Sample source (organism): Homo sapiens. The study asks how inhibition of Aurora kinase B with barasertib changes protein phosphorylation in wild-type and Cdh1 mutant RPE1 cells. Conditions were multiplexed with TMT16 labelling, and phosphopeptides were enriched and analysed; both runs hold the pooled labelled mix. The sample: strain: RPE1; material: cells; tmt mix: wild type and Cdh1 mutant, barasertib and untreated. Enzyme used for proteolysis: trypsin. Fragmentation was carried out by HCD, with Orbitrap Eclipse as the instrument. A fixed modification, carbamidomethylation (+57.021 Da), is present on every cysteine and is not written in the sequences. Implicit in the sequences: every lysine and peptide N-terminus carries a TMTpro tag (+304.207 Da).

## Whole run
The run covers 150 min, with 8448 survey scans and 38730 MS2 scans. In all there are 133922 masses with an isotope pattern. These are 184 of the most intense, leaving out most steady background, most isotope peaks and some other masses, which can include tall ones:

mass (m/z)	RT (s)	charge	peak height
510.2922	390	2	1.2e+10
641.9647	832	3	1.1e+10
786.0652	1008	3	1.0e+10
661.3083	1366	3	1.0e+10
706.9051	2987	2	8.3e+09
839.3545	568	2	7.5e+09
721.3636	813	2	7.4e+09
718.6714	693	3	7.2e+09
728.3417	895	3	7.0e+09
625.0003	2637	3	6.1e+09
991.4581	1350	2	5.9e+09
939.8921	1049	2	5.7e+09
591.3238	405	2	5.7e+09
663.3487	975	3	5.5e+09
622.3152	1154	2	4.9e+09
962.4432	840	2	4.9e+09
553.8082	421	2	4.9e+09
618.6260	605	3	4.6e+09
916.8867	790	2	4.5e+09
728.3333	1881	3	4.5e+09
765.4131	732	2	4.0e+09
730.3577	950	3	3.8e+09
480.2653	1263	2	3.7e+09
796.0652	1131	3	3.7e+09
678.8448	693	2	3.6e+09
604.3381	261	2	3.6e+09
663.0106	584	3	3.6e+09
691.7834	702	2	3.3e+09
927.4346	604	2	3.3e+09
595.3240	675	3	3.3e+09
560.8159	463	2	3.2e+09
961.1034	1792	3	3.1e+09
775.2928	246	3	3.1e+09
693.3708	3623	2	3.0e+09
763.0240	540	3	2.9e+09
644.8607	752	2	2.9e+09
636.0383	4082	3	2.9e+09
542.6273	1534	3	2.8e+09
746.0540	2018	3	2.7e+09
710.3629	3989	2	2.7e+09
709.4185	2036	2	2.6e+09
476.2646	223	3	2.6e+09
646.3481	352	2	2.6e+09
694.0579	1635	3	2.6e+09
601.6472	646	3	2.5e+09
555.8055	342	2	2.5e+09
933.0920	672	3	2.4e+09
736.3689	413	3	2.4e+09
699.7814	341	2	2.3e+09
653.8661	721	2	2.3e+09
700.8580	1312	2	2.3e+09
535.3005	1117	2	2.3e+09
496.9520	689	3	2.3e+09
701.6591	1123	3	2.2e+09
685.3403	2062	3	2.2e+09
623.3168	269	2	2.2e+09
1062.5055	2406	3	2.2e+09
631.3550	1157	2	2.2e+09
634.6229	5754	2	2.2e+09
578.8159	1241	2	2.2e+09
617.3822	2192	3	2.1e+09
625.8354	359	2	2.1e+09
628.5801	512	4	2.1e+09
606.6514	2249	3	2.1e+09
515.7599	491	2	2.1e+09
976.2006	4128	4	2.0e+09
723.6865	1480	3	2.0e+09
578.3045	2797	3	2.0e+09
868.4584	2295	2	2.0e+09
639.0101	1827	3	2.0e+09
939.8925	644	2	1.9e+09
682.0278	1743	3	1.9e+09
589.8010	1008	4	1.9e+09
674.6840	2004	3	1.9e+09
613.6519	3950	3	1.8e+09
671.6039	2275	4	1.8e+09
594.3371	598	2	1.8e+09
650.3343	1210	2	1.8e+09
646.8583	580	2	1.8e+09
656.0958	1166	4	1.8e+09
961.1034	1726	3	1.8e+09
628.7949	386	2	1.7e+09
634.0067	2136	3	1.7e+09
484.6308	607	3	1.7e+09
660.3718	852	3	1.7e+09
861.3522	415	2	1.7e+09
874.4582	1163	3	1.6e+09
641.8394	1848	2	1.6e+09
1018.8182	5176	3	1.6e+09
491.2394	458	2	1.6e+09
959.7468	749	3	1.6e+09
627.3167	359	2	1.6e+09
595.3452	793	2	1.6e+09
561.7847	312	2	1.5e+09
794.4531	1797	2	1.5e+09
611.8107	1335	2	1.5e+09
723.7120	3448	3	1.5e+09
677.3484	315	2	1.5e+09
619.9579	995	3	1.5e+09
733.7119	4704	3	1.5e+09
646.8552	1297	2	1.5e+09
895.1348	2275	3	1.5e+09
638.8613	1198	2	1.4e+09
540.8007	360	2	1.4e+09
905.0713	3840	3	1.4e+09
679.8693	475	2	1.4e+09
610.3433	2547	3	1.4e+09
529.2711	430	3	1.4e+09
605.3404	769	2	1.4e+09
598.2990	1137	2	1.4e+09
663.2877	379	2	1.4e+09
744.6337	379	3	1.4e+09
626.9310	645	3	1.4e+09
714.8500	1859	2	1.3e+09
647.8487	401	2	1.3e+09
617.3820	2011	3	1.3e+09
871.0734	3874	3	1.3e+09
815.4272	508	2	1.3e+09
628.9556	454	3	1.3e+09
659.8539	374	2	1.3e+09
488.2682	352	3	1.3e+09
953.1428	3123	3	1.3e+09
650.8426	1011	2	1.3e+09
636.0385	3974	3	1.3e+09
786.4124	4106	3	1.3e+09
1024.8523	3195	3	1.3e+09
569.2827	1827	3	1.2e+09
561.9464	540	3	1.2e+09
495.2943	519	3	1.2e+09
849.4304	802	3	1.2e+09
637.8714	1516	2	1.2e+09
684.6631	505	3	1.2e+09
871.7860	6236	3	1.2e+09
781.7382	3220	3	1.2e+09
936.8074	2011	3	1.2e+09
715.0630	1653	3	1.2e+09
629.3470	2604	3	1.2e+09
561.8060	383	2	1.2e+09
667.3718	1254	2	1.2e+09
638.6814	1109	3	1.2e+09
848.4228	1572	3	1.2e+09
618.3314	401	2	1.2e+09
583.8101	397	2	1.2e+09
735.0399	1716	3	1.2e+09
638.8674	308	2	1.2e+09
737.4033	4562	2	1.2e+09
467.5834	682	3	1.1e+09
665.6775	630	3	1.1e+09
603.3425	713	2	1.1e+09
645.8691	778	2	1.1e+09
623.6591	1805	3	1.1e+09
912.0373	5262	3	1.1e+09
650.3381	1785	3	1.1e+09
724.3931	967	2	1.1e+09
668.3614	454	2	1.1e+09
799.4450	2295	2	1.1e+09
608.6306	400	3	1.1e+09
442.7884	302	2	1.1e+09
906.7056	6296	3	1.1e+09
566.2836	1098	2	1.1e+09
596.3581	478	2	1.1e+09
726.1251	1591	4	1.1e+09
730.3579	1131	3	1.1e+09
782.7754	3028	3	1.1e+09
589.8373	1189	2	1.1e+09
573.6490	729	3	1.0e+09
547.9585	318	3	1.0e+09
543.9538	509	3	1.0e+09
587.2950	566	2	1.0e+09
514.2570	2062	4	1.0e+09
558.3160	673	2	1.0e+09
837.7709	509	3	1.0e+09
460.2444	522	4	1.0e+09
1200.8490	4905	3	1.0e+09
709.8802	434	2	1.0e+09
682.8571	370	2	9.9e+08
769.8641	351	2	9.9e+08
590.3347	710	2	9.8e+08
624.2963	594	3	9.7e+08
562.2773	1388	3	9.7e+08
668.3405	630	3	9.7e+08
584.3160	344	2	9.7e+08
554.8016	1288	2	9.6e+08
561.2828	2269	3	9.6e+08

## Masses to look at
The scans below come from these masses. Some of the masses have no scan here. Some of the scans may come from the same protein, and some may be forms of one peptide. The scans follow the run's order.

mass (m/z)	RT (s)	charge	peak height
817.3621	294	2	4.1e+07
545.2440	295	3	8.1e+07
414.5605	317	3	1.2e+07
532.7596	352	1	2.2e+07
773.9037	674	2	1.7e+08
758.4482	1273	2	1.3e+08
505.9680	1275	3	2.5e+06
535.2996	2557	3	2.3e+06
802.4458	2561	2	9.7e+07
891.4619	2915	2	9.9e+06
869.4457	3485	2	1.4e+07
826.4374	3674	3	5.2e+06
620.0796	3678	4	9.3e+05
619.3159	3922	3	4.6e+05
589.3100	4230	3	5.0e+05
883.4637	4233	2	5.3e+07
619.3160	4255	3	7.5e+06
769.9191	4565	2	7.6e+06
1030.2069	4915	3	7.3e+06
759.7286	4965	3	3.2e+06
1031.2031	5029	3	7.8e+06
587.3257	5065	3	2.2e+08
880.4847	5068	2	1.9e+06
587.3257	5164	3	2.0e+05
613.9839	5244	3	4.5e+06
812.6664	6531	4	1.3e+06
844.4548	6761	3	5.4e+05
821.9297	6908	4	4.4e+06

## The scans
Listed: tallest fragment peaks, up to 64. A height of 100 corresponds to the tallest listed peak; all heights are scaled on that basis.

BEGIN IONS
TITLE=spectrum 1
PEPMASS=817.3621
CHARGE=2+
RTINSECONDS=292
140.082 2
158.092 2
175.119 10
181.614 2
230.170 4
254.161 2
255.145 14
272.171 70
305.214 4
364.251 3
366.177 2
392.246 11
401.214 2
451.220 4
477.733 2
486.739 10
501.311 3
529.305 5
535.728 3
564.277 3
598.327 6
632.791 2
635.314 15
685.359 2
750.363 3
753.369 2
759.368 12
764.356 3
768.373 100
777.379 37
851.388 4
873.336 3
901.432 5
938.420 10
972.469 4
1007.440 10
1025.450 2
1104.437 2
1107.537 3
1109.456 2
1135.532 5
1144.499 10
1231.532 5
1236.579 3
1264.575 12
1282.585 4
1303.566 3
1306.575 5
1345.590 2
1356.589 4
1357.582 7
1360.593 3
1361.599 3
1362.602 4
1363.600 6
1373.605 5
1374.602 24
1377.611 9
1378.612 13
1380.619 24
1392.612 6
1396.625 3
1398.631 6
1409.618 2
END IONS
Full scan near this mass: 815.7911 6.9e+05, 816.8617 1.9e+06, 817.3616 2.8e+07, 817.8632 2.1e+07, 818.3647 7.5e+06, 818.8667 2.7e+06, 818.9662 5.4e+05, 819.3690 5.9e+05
Candidate peptides: {"SHS[+79.9663]SSEAYEPR": "near certain, 98%"}
What each peak is:
- y1-NH3, 158.092
- y1, 175.119
- y2-H2O, 254.161
- y2-NH3, 255.145
- y2, 272.171
- whole tag, 305.214
- a1, 364.251
- b1, 392.246
- y3, 401.214
- b6-H3PO4(2+), 451.220
- b7-H3PO4(2+), 486.739
- a2, 501.311
- b2, 529.305
- b7(2+), 535.728
- y4, 564.277
- b3-H3PO4, 598.327
- b9-H3PO4(2+), 632.791
- y5, 635.314
- b4-H3PO4, 685.359
- y6, 764.356
- precursor-H3PO4(2+), 768.373
- y7, 851.388
- b6-H3PO4, 901.432
- y8, 938.420
- b7-H3PO4, 972.469
- y9-H3PO4, 1007.440
- b8-H3PO4, 1135.532
- y10-H3PO4, 1144.499
- b9-H3PO4, 1264.575

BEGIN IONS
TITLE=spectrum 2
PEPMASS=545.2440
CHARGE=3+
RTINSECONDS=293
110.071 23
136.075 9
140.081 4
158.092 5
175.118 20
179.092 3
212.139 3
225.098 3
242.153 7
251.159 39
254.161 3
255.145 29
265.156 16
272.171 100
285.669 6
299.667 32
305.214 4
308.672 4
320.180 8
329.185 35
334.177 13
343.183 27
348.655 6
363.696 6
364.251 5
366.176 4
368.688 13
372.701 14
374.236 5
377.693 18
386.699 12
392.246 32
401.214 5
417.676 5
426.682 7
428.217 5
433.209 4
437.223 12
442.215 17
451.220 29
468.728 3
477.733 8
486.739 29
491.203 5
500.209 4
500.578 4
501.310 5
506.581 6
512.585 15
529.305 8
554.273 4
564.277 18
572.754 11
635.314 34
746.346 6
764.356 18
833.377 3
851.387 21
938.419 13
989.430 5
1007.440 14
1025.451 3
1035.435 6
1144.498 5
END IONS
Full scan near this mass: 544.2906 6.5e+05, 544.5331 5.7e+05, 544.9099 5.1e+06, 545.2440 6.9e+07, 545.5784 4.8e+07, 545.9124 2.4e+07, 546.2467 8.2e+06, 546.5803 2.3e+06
The same neutral mass as scan 1, in a different charge state and at about the same time. Recurring here: scan 1's y1, y2, y3, y4, y5, y6, y7 and y8.
Candidate peptides: {"SHS[+79.9663]SSEAYEPR": "near certain, 98%"}
What each peak is:
- immonium H, 110.071
- immonium Y, 136.075
- y1-NH3, 158.092
- y1, 175.118
- y2-H2O, 254.161
- y2-NH3, 255.145
- b2(2+), 265.156
- y2, 272.171
- b3-H3PO4(2+), 299.667
- whole tag, 305.214
- b4-H3PO4(2+), 343.183
- b3(2+), 348.655
- a1, 364.251
- b5-H3PO4(2+), 386.699
- b1, 392.246
- y3, 401.214
- b5-H2O(2+), 426.682
- b6-H3PO4(2+), 451.220
- b7-H3PO4(2+), 486.739
- b6-H2O(2+), 491.203
- b6(2+), 500.209
- a2, 501.310
- precursor-H3PO4(3+), 512.585
- b2, 529.305
- y4, 564.277
- y10-H3PO4(2+), 572.754
- y5, 635.314
- y6-H2O, 746.346
- y6, 764.356
- y7-H2O, 833.377
- y7, 851.387
- y8, 938.419
- y9-H3PO4, 1007.440
- y10-H3PO4, 1144.498

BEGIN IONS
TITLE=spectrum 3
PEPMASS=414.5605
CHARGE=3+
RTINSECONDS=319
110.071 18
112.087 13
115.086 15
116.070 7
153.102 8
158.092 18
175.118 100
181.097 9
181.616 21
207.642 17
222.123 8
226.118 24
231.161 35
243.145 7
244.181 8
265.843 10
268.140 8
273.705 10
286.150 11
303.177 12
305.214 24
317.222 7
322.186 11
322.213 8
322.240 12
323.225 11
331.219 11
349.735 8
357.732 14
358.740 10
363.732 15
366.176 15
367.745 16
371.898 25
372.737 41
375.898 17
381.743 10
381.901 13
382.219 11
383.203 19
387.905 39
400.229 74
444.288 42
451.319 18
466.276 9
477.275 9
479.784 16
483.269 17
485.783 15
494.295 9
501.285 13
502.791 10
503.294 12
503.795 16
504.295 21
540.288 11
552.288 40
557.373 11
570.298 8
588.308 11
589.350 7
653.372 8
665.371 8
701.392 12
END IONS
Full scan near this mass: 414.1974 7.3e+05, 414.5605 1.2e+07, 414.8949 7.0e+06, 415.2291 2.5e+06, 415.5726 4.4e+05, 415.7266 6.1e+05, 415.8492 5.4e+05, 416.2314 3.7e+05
Candidate peptides: {"RLST[+79.9663]PQR": "likely, 80%", "RLS[+79.9663]TPQR": "long shot, 15%"}
The peaks do not settle the modification site.
What each peak is (top candidate):
- immonium R-NH3, 112.087
- y1-NH3, 158.092
- y1, 175.118
- b1(2+), 231.161
- y2-NH3, 286.150
- y2, 303.177
- whole tag, 305.214
- b3-H2O(2+), 322.213
- b3(2+), 331.219
- b4-H3PO4(2+), 372.737
- precursor-H3PO4(3+), 381.901
- y3-H2O, 382.219
- y3-NH3, 383.203
- y3, 400.229
- y4-H3PO4, 483.269
- b2-NH3, 557.373
- y5-H3PO4, 570.298

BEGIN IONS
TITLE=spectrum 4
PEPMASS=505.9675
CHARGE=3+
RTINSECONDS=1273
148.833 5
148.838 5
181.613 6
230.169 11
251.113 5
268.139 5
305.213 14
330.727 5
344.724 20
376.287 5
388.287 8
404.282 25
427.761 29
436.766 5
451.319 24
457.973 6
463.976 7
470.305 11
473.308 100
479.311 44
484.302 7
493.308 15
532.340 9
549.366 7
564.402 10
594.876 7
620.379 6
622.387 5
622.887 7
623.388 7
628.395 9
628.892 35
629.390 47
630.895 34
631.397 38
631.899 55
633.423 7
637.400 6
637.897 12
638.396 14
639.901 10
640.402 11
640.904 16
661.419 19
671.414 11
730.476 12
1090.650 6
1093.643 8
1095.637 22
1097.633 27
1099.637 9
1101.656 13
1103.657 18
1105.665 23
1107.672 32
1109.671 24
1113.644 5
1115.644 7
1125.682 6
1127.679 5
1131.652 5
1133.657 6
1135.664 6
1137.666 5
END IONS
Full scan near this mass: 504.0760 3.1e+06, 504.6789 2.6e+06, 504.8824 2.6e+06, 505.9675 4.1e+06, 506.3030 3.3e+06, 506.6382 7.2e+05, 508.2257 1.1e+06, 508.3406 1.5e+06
Candidate peptides: {"VQRPS[+79.9663]LK": "near certain, 99%"}
What each peak is:
- whole tag, 305.213
- b3(2+), 344.724
- a1, 376.287
- b1, 404.282
- b5-H3PO4(2+), 427.761
- y1, 451.319
- precursor-H3PO4(3+), 473.308
- b6-H3PO4(2+), 484.302
- b2, 532.340
- y2, 564.402
- y3-H3PO4, 633.423
- b3-NH3, 671.414
- y4-H3PO4, 730.476

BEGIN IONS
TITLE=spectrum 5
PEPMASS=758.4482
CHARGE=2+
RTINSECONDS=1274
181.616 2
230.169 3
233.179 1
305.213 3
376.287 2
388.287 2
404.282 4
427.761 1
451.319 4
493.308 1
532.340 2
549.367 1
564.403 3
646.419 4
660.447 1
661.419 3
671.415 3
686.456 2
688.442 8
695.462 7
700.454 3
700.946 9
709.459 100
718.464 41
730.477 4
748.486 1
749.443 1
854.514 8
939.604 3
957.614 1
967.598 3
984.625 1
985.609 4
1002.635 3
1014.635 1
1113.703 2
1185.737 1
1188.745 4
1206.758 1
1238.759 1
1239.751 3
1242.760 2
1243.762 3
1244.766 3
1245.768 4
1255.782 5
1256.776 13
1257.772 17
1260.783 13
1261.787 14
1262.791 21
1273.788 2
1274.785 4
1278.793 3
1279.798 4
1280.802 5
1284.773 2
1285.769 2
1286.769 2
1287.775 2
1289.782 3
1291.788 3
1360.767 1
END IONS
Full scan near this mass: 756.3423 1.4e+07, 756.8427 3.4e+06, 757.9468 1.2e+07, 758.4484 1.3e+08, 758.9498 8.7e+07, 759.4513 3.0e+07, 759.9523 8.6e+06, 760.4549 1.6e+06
Same neutral mass as scan 4, in a different charge state and at about the same time. The peaks in common include scan 4's b1, b2, y1 and y2.
Candidate peptides: {"VQRPS[+79.9663]LK": "near certain, 99%"}
What each peak is:
- whole tag, 305.213
- a1, 376.287
- b1, 404.282
- b5-H3PO4(2+), 427.761
- y1, 451.319
- b2, 532.340
- y2, 564.403
- a3, 660.447
- b3-NH3, 671.415
- b3, 688.442
- precursor-H3PO4(2+), 709.459
- y4-H3PO4, 730.477
- precursor-H2O(2+), 749.443
- b5-H3PO4, 854.514
- b6-H3PO4, 967.598
- y6-H3PO4, 1014.635

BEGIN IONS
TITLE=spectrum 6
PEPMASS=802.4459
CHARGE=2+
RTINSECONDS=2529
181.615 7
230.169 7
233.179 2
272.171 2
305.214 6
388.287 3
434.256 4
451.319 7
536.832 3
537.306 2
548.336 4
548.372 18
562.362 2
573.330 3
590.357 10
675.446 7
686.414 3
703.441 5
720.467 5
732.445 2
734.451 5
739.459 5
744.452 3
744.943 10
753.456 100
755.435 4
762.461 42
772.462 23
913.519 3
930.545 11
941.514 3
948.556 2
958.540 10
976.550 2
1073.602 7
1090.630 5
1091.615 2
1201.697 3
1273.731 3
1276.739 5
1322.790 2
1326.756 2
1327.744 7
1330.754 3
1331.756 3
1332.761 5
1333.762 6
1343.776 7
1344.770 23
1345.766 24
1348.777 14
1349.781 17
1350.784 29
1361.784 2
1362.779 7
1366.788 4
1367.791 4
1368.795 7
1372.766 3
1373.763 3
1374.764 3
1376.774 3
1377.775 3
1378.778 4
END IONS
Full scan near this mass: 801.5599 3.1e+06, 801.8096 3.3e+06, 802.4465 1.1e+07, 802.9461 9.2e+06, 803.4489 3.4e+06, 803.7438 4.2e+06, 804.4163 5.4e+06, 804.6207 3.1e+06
Candidate peptides: {"ERLS[+79.9663]WPK": "near certain, 99%"}
What each peak is:
- whole tag, 305.214
- b1, 434.256
- y1, 451.319
- y6-H3PO4(2+), 536.832
- y2, 548.372
- a2, 562.362
- b2-NH3, 573.330
- b2, 590.357
- a3, 675.446
- b3-NH3, 686.414
- b3, 703.441
- y3, 734.451
- precursor-H3PO4(2+), 753.456
- b4-H3PO4, 772.462
- b5-H3PO4, 958.540

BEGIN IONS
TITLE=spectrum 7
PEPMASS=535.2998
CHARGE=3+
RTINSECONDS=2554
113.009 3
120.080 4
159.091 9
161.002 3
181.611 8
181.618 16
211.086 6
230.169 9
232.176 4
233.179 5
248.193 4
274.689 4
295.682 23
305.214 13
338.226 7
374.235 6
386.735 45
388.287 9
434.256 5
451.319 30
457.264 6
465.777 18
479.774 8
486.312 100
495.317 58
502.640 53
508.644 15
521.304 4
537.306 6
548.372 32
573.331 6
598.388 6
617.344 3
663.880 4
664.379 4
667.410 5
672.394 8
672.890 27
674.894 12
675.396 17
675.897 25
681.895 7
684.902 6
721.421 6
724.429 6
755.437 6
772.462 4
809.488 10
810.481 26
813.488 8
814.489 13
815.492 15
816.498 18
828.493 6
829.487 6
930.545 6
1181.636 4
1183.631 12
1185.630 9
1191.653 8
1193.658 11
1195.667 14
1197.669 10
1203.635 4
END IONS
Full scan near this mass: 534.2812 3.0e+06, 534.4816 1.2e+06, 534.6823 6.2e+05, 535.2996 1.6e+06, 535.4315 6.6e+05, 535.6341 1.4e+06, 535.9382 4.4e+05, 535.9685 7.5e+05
Same neutral mass as scan 6, at another charge and at about the same time. Shared peaks include that scan's b1, y1 and y2.
Candidate peptides: {"ERLS[+79.9663]WPK": "near certain, 99%"}
What each peak is:
- immonium W, 159.091
- y2(2+), 274.689
- b2(2+), 295.682
- whole tag, 305.214
- b4-H3PO4(2+), 386.735
- b1, 434.256
- y1, 451.319
- b5-H3PO4(2+), 479.774
- precursor-H3PO4(3+), 502.640
- y2, 548.372
- b2-NH3, 573.331
- b4-H3PO4, 772.462

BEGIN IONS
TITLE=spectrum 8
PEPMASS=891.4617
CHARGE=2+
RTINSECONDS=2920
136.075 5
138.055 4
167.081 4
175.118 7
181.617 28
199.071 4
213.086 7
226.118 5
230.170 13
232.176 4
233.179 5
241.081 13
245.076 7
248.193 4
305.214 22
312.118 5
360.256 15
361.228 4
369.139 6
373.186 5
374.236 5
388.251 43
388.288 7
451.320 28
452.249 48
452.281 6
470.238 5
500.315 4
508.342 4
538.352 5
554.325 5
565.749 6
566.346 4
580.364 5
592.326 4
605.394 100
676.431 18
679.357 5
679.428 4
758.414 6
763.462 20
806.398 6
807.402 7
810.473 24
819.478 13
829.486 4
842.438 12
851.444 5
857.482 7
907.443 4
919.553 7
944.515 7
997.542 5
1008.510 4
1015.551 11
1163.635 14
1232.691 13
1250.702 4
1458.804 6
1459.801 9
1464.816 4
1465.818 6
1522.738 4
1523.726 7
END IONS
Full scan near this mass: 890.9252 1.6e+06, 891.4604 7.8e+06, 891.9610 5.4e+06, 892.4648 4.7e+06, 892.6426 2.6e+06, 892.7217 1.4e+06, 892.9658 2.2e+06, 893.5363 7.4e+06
Candidate peptides: {"M[+15.9949]PS[+79.9663]FGVSAPGK": "near certain, 99%"}
What each peak is:
- internal APG, 226.118
- whole tag, 305.214
- y1, 451.320
- b1, 452.249
- y2, 508.342
- y3, 605.394
- y4, 676.431
- y5, 763.462
- y7, 919.553
- b7-H3PO4, 1008.510
- y10-H3PO4, 1232.691

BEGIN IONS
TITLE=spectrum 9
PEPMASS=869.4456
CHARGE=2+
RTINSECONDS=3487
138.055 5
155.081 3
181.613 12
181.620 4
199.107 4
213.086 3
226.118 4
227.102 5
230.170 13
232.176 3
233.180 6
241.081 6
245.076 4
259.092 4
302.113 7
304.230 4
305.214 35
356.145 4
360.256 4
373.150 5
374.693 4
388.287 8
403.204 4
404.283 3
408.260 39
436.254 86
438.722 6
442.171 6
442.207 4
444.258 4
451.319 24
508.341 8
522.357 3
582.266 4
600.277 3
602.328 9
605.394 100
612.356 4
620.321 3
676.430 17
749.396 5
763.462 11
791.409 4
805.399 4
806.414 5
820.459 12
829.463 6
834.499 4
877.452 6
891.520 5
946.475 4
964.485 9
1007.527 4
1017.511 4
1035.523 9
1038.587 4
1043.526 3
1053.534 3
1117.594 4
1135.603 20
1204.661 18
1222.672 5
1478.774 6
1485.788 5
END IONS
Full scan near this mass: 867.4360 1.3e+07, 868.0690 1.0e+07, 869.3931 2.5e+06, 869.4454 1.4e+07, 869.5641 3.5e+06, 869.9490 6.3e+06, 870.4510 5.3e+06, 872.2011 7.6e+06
Candidate peptides: {"MPS[+79.9663]FGASAPGK": "near certain, 99%"}
What each peak is:
- internal PG, 155.081
- internal APG, 226.118
- whole tag, 305.214
- a1, 408.260
- b1, 436.254
- y1, 451.319
- y2, 508.341
- b3-H3PO4, 602.328
- y3, 605.394
- y4, 676.430
- b4-H3PO4, 749.396
- y5, 763.462
- b5-H3PO4, 806.414
- precursor-H3PO4(2+), 820.459
- y6, 834.499
- b6-H3PO4, 877.452
- y7, 891.520
- b7-H3PO4, 964.485
- b8-H3PO4, 1035.523
- y8, 1038.587
- y10-H3PO4, 1204.661

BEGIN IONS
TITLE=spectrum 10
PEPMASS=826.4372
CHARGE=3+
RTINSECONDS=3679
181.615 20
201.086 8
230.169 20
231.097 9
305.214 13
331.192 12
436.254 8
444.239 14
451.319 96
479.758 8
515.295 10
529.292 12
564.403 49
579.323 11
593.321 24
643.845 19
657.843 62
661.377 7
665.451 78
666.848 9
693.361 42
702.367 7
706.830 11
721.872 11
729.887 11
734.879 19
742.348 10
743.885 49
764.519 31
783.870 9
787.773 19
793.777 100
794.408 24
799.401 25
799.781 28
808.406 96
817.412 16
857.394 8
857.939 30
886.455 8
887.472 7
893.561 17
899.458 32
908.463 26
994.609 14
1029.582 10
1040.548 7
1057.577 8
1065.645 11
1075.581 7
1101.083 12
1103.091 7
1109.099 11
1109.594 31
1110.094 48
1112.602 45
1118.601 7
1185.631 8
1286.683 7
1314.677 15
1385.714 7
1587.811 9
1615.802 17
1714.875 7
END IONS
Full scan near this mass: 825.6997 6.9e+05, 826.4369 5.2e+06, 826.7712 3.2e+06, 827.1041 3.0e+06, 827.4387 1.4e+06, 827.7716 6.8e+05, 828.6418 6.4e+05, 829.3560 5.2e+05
Candidate peptides: {"MS[+79.9663]RPEAVQEATEVTLK": "near certain, 99%"}
What each peak is:
- internal EA, 201.086
- internal TE, 231.097
- whole tag, 305.214
- b3-H3PO4(2+), 331.192
- b1, 436.254
- b5-H3PO4(2+), 444.239
- y1, 451.319
- b6-H3PO4(2+), 479.758
- b7-H3PO4(2+), 529.292
- y2, 564.403
- b8-H3PO4(2+), 593.321
- b9-H3PO4(2+), 657.843
- b3-H3PO4, 661.377
- y3, 665.451
- b10-H3PO4(2+), 693.361
- b9(2+), 706.830
- b10(2+), 742.348
- b11-H3PO4(2+), 743.885
- y4, 764.519
- b11-H2O(2+), 783.870
- precursor-H3PO4(3+), 793.777
- b12-H3PO4(2+), 808.406
- b12(2+), 857.394
- b13-H3PO4(2+), 857.939
- b5-H3PO4, 887.472
- y5, 893.561
- b14-H3PO4(2+), 908.463
- y6, 994.609
- b7-H3PO4, 1057.577
- y7, 1065.645
- b8-H3PO4, 1185.631
- b9-H3PO4, 1314.677
- b10-H3PO4, 1385.714
- b12-H3PO4, 1615.802
- b13-H3PO4, 1714.875

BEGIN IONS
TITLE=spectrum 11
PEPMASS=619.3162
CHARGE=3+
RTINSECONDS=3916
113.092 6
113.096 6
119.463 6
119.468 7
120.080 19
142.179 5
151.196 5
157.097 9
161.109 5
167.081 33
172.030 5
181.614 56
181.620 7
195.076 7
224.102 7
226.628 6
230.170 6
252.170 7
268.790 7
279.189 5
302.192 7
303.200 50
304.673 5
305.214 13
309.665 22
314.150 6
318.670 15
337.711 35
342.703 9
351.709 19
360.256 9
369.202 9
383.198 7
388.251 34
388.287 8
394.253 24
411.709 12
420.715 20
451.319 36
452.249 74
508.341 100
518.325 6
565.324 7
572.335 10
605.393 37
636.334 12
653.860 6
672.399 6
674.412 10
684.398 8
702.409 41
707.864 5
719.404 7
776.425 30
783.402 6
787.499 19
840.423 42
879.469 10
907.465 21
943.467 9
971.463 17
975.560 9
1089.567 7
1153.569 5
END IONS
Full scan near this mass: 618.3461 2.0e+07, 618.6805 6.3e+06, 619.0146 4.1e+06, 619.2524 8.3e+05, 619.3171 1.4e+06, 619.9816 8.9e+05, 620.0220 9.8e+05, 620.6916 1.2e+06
Candidate peptides: {"M[+15.9949]PSFGMLS[+79.9663]PGK": "near certain, 99%"}
What each peak is:
- immonium F, 120.080
- y3(2+), 303.200
- whole tag, 305.214
- y4-H3PO4(2+), 337.711
- y5-H3PO4(2+), 394.253
- y1, 451.319
- b1, 452.249
- y2, 508.341
- b3-CH4SO, 572.335
- y3, 605.393
- b3, 636.334
- y10-H3PO4(2+), 653.860
- y4-H3PO4, 674.412
- b4-CH4SO, 719.404
- b5-CH4SO, 776.425
- b4, 783.402
- y5-H3PO4, 787.499
- b5, 840.423
- b6-CH4SO, 907.465
- a6, 943.467
- b6, 971.463
- y7-H3PO4, 975.560
- b8-H3PO4, 1153.569

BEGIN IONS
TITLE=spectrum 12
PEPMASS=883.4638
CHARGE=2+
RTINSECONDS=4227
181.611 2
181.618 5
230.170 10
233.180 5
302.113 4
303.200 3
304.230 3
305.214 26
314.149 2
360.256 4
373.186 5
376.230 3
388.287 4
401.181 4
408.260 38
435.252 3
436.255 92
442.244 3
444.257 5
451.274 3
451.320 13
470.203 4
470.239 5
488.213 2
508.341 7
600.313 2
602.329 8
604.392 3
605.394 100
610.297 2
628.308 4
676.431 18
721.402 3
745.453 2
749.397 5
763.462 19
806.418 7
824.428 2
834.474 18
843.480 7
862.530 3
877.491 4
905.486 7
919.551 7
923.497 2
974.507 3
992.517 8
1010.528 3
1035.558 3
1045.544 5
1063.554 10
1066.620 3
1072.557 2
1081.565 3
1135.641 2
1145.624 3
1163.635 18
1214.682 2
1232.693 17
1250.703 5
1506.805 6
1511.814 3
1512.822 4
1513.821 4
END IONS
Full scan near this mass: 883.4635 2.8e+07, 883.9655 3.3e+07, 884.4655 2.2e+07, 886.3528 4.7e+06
Relative to scan 8, this peptide measures about 16.00 Da lighter. Shared peaks include that scan's y1, y2, y3, y4, y5 and y7. Shifted by that mass: scan 8's b1 to 436.255.
Candidate peptides: {"MPS[+79.9663]FGVSAPGK": "near certain, 99%"}
What each peak is:
- whole tag, 305.214
- a1, 408.260
- b1, 436.255
- y7-H2O(2+), 451.274
- y1, 451.320
- y2, 508.341
- b3-H3PO4, 602.329
- y3, 605.394
- y4, 676.431
- y5-H2O, 745.453
- b4-H3PO4, 749.397
- y5, 763.462
- b5-H3PO4, 806.418
- precursor-H3PO4(2+), 834.474
- y6, 862.530
- b6-H3PO4, 905.486
- y7, 919.551
- b7-H3PO4, 992.517
- b8-H3PO4, 1063.554
- y8, 1066.620
- y9-H3PO4, 1135.641
- y10-H3PO4, 1232.693

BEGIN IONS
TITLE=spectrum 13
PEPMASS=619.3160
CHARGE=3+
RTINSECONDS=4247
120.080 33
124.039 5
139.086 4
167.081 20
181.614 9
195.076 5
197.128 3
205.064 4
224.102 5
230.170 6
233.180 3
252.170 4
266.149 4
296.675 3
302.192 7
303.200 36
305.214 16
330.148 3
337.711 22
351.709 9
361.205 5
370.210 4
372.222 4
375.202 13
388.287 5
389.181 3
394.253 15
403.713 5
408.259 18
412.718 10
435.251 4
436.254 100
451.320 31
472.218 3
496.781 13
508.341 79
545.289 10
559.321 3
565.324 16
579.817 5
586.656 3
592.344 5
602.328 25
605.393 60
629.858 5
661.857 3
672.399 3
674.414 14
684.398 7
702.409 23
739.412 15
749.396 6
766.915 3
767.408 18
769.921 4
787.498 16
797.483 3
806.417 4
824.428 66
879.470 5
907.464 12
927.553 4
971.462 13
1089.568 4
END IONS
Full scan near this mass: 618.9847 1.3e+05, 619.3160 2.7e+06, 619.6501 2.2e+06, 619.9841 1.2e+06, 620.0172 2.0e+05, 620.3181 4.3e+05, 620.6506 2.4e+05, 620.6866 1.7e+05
Same precursor as scan 11, but 6 min later. A modification may sit on another residue here, which would move the fragments between the two sites. The peaks in common include scan 11's b6, y1, y2, y3 and y3(2+).
Candidate peptides: {"MPSFGM[+15.9949]LS[+79.9663]PGK": "near certain, 99%"}
What each peak is:
- immonium F, 120.080
- internal GM[+15.9949], 205.064
- y3(2+), 303.200
- whole tag, 305.214
- y4-H3PO4(2+), 337.711
- internal PSFG, 389.181
- y5-H3PO4(2+), 394.253
- a1, 408.259
- b1, 436.254
- y1, 451.320
- y2, 508.341
- precursor-H3PO4(3+), 586.656
- a3, 592.344
- b3-H2O, 602.328
- y3, 605.393
- y10-H3PO4(2+), 661.857
- y4-H3PO4, 674.414
- a4, 739.412
- b4-H2O, 749.396
- b4, 767.408
- y5-H3PO4, 787.498
- b5-H2O, 806.417
- b5, 824.428
- b6-CH4SO, 907.464
- b6, 971.462

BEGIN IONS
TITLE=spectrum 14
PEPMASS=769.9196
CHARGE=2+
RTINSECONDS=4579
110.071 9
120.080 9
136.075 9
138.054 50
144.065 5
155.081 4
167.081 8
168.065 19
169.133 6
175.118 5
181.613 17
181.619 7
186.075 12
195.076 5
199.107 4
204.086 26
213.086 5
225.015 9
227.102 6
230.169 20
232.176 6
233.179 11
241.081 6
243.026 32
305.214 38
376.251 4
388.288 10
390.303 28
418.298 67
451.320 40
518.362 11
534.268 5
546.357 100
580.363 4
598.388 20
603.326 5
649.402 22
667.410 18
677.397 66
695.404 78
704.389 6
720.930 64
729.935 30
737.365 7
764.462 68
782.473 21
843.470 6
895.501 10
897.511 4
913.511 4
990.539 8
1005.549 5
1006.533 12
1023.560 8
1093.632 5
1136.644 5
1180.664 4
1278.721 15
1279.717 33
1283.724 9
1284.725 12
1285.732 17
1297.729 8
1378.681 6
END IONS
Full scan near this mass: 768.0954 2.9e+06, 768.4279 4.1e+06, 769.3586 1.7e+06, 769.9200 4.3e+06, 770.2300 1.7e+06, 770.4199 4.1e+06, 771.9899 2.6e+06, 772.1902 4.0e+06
Candidate peptides: {"LQMPS[+79.9663]FK": "near certain, 99%"}
What each peak is:
- immonium F, 120.080
- whole tag, 305.214
- a1, 390.303
- b1, 418.298
- y1, 451.320
- a2, 518.362
- b2, 546.357
- y2, 598.388
- a3, 649.402
- y3-H3PO4, 667.410
- b3, 677.397
- precursor-H3PO4(2+), 720.930
- y4-H3PO4, 764.462
- b5-H3PO4, 843.470
- y5-H3PO4, 895.501
- b6-H3PO4, 990.539
- y6-H3PO4, 1023.560

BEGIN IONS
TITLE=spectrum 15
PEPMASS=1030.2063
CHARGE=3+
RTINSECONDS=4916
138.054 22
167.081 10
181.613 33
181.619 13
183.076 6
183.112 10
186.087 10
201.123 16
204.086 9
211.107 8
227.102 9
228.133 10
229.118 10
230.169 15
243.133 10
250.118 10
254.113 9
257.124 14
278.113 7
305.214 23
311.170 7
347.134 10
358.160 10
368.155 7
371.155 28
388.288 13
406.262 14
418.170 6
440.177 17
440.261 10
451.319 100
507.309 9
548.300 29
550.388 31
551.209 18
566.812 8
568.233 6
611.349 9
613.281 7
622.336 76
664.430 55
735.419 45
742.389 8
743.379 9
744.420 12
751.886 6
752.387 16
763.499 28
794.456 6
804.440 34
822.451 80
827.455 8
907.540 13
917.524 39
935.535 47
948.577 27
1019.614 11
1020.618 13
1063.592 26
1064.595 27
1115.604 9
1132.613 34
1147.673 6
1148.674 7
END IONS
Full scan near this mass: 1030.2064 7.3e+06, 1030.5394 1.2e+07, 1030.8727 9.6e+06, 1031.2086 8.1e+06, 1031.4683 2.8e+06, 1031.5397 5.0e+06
Candidate peptides: {"TTDLSIQS[+79.9663]PSADLEVQAGQVNVK": "near certain, 98%"}
What each peak is:
- internal LS-H2O, 183.112
- internal GQ, 186.087
- internal LS, 201.123
- internal VQ, 228.133
- internal DL, 229.118
- internal LE, 243.133
- internal QAG, 257.124
- whole tag, 305.214
- internal DLE, 358.160
- internal PSAD, 371.155
- b1, 406.262
- y1, 451.319
- b2, 507.309
- y2, 550.388
- internal PSADLE, 613.281
- b3, 622.336
- y3, 664.430
- b4, 735.419
- y4, 763.499
- a5, 794.456
- b5-H2O, 804.440
- b5, 822.451
- a6, 907.540
- b6-H2O, 917.524
- b6, 935.535
- y6, 948.577
- y7, 1019.614
- y7+i, 1020.618
- b7, 1063.592
- b7+i, 1064.595
- b8-H3PO4, 1132.613
- y8, 1147.673
- y8+i, 1148.674

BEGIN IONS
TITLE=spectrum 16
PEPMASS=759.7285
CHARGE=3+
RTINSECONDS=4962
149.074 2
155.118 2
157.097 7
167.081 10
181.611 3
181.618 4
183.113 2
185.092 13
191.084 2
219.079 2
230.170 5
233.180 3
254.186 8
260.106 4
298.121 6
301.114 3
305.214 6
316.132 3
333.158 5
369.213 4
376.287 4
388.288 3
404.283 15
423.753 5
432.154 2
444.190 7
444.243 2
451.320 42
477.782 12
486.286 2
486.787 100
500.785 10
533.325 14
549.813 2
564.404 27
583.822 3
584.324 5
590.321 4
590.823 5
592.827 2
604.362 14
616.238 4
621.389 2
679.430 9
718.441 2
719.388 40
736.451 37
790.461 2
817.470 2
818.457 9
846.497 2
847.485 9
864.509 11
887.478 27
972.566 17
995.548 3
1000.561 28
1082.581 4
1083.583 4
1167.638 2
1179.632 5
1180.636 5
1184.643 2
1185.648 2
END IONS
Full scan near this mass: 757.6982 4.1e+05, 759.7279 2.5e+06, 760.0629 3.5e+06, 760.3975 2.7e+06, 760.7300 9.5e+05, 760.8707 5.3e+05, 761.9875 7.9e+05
Candidate peptides: {"VEADVS[+79.9663]LPSMQGDLK": "near certain, 99%"}
What each peak is:
- internal PS-CO, 157.097
- internal PS-H2O, 167.081
- internal PS, 185.092
- internal SM-CO, 191.084
- internal SM, 219.079
- internal MQ, 260.106
- internal PSM-H2O, 298.121
- internal QGD, 301.114
- whole tag, 305.214
- internal PSM, 316.132
- a1, 376.287
- b1, 404.283
- y5-H2O(2+), 423.753
- internal MQGD, 432.154
- internal PSMQ, 444.190
- y1, 451.320
- b2, 533.325
- y2, 564.404
- y8(2+), 590.321
- y8(2+)+i, 590.823
- b3, 604.362
- internal PSMQGD, 616.238
- y3, 679.430
- y4-H2O, 718.441
- b4, 719.388
- y4, 736.451
- a5, 790.461
- b5, 818.457
- y5-H2O, 846.497
- y5-NH3, 847.485
- y5, 864.509
- b6-H3PO4, 887.478
- y6, 995.548
- b7-H3PO4, 1000.561
- y7, 1082.581
- y7+i, 1083.583
- y8, 1179.632
- y8+i, 1180.636
- b9-H3PO4, 1184.643
- b9-H3PO4+i, 1185.648

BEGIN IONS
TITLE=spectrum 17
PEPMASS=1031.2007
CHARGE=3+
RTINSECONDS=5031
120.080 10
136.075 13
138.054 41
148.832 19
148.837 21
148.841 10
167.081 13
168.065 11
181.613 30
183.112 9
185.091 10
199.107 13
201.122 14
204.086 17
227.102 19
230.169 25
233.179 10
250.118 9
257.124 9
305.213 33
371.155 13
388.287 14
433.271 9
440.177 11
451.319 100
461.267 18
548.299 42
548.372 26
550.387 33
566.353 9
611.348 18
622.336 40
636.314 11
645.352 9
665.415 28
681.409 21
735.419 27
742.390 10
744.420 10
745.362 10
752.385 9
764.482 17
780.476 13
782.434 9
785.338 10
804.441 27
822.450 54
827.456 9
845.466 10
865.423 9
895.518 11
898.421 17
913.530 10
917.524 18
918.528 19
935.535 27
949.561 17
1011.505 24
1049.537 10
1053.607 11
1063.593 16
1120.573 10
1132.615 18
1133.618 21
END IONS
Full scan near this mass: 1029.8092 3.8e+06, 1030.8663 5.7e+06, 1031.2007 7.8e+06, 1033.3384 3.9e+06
Candidate peptides: {"TTDLSIQS[+79.9663]PSADLEVQAGQVDVK via the M+2 peak": "very likely, 90%", "TTDLSIQSPS[+79.9663]ADLEVQAGQVDVK via the M+2 peak": "long shot, 10%"}
The peaks do not settle the modification site.
What each peak is (top candidate):
- internal QAG, 257.124
- whole tag, 305.213
- internal PSAD, 371.155
- y1, 451.319
- y2, 550.387
- b3, 622.336
- y3, 665.415
- b4, 735.419
- y4, 764.482
- b5-H2O, 804.441
- b5, 822.450
- b6-H2O, 917.524
- b6-H2O+i, 918.528
- b6, 935.535
- y6, 949.561
- b7, 1063.593
- b8-H3PO4, 1132.615
- b8-H3PO4+i, 1133.618

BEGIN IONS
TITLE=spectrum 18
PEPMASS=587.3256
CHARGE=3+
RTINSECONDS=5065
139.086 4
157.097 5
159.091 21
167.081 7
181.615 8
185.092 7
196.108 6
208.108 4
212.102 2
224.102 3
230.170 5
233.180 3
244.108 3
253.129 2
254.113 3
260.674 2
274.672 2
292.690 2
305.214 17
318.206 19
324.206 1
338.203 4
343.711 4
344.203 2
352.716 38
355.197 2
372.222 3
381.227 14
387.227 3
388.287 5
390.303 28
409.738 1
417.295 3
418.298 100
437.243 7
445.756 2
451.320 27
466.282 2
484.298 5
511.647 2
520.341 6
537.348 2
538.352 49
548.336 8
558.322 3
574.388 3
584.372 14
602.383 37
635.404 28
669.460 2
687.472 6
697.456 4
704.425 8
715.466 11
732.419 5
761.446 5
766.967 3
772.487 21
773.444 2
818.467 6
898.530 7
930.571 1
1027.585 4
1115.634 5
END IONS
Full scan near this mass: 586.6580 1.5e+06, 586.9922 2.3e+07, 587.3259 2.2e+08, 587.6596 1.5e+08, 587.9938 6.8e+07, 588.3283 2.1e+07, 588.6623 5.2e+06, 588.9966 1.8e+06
Candidate peptides: {"IPSLGWS[+79.9663]PSK": "near certain, 99%"}
What each peak is:
- internal PS-CO, 157.097
- immonium W, 159.091
- internal PS-H2O, 167.081
- internal PS, 185.092
- internal GW, 244.108
- y2-H2O(2+), 260.674
- whole tag, 305.214
- y3(2+), 318.206
- y4-H3PO4(2+), 352.716
- internal PSLG, 355.197
- a1, 390.303
- b1, 418.298
- y5-H3PO4(2+), 445.756
- y1, 451.320
- y2-H2O, 520.341
- y2, 538.352
- a3, 574.388
- b3-H2O, 584.372
- b3, 602.383
- y3, 635.404
- a4, 687.472
- b4-H2O, 697.456
- y4-H3PO4, 704.425
- b4, 715.466
- b5, 772.487
- b7-H3PO4, 1027.585

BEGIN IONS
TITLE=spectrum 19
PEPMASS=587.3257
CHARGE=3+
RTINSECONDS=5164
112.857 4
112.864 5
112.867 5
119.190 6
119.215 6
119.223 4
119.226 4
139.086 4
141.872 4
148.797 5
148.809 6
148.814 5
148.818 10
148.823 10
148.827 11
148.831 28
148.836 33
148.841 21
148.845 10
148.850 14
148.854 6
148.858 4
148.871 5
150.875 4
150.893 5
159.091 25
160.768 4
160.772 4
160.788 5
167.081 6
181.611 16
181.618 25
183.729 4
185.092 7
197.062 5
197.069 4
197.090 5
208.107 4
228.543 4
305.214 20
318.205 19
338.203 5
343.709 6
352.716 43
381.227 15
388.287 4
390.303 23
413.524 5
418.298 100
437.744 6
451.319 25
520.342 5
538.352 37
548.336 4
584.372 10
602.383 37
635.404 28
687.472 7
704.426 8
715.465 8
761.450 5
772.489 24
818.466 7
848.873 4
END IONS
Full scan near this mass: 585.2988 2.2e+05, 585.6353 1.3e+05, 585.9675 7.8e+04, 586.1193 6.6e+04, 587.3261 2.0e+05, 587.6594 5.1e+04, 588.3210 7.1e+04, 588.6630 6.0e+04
The same precursor as scan 18, but 2 min later. Shared peaks include scan 18's b1, b3, b4, b5, y1, y2, y3 and y3(2+).
Candidate peptides: {"IPSLGWS[+79.9663]PSK": "near certain, 99%"}
What each peak is:
- immonium W, 159.091
- internal PS-H2O, 167.081
- internal PS, 185.092
- whole tag, 305.214
- y3(2+), 318.205
- y4-H3PO4(2+), 352.716
- a1, 390.303
- b1, 418.298
- y1, 451.319
- y2-H2O, 520.342
- y2, 538.352
- b3-H2O, 584.372
- b3, 602.383
- y3, 635.404
- a4, 687.472
- y4-H3PO4, 704.426
- b4, 715.465
- b5, 772.489

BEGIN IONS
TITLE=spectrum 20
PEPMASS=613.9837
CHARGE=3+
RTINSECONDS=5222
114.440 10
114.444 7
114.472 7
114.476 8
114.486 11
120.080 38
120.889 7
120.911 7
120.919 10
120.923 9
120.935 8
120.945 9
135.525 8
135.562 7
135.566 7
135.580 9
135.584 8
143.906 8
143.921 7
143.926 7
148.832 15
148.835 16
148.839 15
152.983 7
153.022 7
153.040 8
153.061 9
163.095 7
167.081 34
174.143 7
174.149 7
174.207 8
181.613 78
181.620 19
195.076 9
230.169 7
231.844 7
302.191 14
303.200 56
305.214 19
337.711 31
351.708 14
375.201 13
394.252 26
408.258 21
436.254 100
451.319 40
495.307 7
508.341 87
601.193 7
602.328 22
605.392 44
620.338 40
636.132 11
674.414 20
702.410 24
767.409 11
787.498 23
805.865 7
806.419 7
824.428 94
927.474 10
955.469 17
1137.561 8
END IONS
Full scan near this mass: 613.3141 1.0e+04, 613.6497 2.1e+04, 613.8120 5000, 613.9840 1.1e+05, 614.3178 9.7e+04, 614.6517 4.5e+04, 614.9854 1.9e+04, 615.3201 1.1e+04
Against scan 13, this peptide measures about 16.00 Da lighter. Recurring here: that scan's b1, b4, b5, y1, y2, y3 and y3(2+). Shifted by that mass: scan 13's b6 to 955.469.
Candidate peptides: {"MPSFGMLS[+79.9663]PGK": "near certain, 99%"}
What each peak is:
- immonium F, 120.080
- y3(2+), 303.200
- whole tag, 305.214
- y4-H3PO4(2+), 337.711
- y5-H3PO4(2+), 394.252
- a1, 408.258
- b1, 436.254
- y1, 451.319
- y2, 508.341
- b3-H2O, 602.328
- y3, 605.392
- b3, 620.338
- y4-H3PO4, 674.414
- b4, 767.409
- y5-H3PO4, 787.498
- b5-H2O, 806.419
- b5, 824.428
- a6, 927.474
- b6, 955.469

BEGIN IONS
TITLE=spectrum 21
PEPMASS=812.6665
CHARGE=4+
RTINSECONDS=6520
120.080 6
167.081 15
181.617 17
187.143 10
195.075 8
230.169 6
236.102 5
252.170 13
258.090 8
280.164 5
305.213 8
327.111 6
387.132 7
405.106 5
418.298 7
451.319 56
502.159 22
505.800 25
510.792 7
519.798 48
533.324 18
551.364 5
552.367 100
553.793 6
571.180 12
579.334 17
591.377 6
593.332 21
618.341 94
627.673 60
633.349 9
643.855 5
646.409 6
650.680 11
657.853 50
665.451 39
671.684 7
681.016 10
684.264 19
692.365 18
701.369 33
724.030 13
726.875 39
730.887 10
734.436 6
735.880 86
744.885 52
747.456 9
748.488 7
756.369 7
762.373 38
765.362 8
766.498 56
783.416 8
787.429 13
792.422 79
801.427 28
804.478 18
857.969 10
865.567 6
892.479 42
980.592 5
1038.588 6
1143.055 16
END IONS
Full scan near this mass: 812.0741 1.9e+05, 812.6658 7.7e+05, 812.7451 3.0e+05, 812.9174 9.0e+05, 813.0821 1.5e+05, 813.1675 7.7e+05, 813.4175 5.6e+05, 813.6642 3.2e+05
Candidate peptides: {"LDLTGPHFESSILS[+79.9663]PCEDVTLTK": "very likely, 90%"}
What each peak is:
- immonium F, 120.080
- internal PC, 258.090
- whole tag, 305.213
- internal PCE, 387.132
- internal CED, 405.106
- b1, 418.298
- y1, 451.319
- internal PCED, 502.159
- b7-H2O(2+), 510.792
- b7(2+), 519.798
- b2, 533.324
- y2, 552.367
- b8(2+), 593.332
- b3, 646.409
- b9(2+), 657.853
- y3, 665.451
- b10-H2O(2+), 692.365
- b10(2+), 701.369
- b11-H2O(2+), 735.880
- b11(2+), 744.885
- b4, 747.456
- y4-H2O, 748.488
- y4, 766.498
- b12-H2O(2+), 792.422
- b12(2+), 801.427
- b5, 804.478
- b13(2+), 857.969
- y5, 865.567
- b14-H3PO4(2+), 892.479
- y6, 980.592
- b7, 1038.588
- b18-H3PO4(2+), 1143.055

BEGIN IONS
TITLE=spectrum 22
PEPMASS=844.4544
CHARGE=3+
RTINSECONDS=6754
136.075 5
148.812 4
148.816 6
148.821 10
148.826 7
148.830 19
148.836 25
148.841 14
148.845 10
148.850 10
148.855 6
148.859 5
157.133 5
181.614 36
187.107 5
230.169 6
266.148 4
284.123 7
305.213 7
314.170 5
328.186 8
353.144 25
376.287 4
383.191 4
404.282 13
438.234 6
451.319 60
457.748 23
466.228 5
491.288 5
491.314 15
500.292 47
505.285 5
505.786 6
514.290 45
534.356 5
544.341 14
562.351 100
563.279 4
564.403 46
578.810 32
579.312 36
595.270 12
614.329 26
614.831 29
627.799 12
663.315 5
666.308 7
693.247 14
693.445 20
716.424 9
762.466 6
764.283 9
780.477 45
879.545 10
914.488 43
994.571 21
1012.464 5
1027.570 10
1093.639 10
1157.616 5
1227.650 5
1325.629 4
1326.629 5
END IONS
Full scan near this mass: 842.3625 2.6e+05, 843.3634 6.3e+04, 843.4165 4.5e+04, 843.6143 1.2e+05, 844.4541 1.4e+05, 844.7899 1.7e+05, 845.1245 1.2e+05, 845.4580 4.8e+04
Candidate peptides: {"VSAPGES[+79.9663]IEALVDVSELK": "near certain, 99%"}
What each peak is:
- internal VS, 187.107
- internal PGE, 284.123
- whole tag, 305.213
- internal IEA, 314.170
- internal LVD, 328.186
- a1, 376.287
- b1, 404.282
- y1, 451.319
- b2, 491.314
- a3, 534.356
- b3-H2O, 544.341
- b3, 562.351
- y2, 564.403
- internal PGES[+79.9663]IE, 693.247
- y3, 693.445
- b5, 716.424
- y4-H2O, 762.466
- y4, 780.477
- y5, 879.545
- b7-H3PO4, 914.488
- y6, 994.571
- b7, 1012.464
- b8-H3PO4, 1027.570
- y7, 1093.639
- b10-H3PO4, 1227.650
- b10, 1325.629
- b10+i, 1326.629

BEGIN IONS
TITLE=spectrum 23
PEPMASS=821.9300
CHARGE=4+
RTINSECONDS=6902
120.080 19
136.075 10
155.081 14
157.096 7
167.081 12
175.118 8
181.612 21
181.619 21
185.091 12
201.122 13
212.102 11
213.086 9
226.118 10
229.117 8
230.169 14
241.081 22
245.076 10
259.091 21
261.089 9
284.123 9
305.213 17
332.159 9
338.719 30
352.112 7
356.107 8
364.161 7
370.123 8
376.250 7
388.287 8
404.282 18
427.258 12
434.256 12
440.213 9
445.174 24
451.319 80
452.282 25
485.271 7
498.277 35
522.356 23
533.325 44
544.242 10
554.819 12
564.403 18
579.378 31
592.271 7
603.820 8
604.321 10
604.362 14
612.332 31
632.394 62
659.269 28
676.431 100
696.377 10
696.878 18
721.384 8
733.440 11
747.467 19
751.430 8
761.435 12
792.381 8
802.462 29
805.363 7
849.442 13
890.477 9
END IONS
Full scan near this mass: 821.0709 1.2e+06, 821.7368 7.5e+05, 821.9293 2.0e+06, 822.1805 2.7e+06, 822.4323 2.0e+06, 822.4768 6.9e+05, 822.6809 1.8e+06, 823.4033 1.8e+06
Candidate peptides: {"VEVTS[+79.9663]PNLDVSLPSMEVDIQAPGAK": "very likely, 85%", "something else": "long shot, 15%"}
What each peak is:
- internal APG, 226.118
- whole tag, 305.213
- y4(2+), 338.719
- b1, 404.282
- internal PNLD, 440.213
- internal PSME, 445.174
- y1, 451.319
- y2, 522.356
- b2, 533.325
- internal PSMEV, 544.242
- y3, 579.378
- b3, 632.394
- internal PSMEVD, 659.269
- y4, 676.431
- b4, 733.440
- y5, 747.467
- b5-H3PO4, 802.462

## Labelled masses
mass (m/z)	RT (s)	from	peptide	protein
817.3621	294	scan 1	SHS[+79.9663]SSEAYEPR	AHNAK2
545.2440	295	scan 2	SHS[+79.9663]SSEAYEPR	AHNAK2
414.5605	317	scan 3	RLST[+79.9663]PQR (site uncertain)	AHNAK2
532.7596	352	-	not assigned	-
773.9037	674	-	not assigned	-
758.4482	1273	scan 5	VQRPS[+79.9663]LK	AHNAK2 (or a close relative)
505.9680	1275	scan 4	VQRPS[+79.9663]LK	AHNAK2 (or a close relative)
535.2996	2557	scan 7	ERLS[+79.9663]WPK	AHNAK2
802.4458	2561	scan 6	ERLS[+79.9663]WPK	AHNAK2
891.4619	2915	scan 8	M[+15.9949]PS[+79.9663]FGVSAPGK	AHNAK2
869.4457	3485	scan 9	MPS[+79.9663]FGASAPGK	AHNAK2
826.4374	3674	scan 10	MS[+79.9663]RPEAVQEATEVTLK	AHNAK2
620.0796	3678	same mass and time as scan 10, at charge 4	MS[+79.9663]RPEAVQEATEVTLK	AHNAK2
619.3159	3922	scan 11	M[+15.9949]PSFGMLS[+79.9663]PGK	AHNAK2
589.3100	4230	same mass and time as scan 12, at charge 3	MPS[+79.9663]FGVSAPGK	AHNAK2
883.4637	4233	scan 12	MPS[+79.9663]FGVSAPGK	AHNAK2
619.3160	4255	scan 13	MPSFGM[+15.9949]LS[+79.9663]PGK	AHNAK2
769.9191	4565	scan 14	LQMPS[+79.9663]FK	AHNAK2
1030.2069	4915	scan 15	TTDLSIQS[+79.9663]PSADLEVQAGQVNVK	AHNAK2
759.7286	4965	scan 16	VEADVS[+79.9663]LPSMQGDLK	AHNAK2
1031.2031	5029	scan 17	TTDLSIQS[+79.9663]PSADLEVQAGQVDVK via the M+2 peak (site uncertain)	AHNAK2
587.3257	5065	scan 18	IPSLGWS[+79.9663]PSK	AHNAK2
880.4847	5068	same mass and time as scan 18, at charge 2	IPSLGWS[+79.9663]PSK	AHNAK2
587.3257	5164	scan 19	IPSLGWS[+79.9663]PSK	AHNAK2
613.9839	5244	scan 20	MPSFGMLS[+79.9663]PGK	AHNAK2
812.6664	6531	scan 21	LDLTGPHFESSILS[+79.9663]PCEDVTLTK	AHNAK2
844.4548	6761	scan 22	VSAPGES[+79.9663]IEALVDVSELK	AHNAK2
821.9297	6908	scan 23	VEVTS[+79.9663]PNLDVSLPSMEVDIQAPGAK	AHNAK2

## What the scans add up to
- Scans 1, 2, 3, 4, 5, 6, 7, 8, 9, 10, 11, 12, 13, 14, 15, 16, 17, 18, 19, 20, 21, 22 and 23: 16 peptides of Protein AHNAK2 (AHNAK2, Q8IVF2). These scans cover residues 101-116, 257-263, 278-288, 507-513, 587-596, 761-767, 840-850, 1170-1180, 1193-1207, 1414-1420, 1703-1725, 2660-2677, 4178-4200, 4415-4439, 4470-4480 and 4772-4794 of its 5795 residues. 1 of the peptides could also come from a close relative.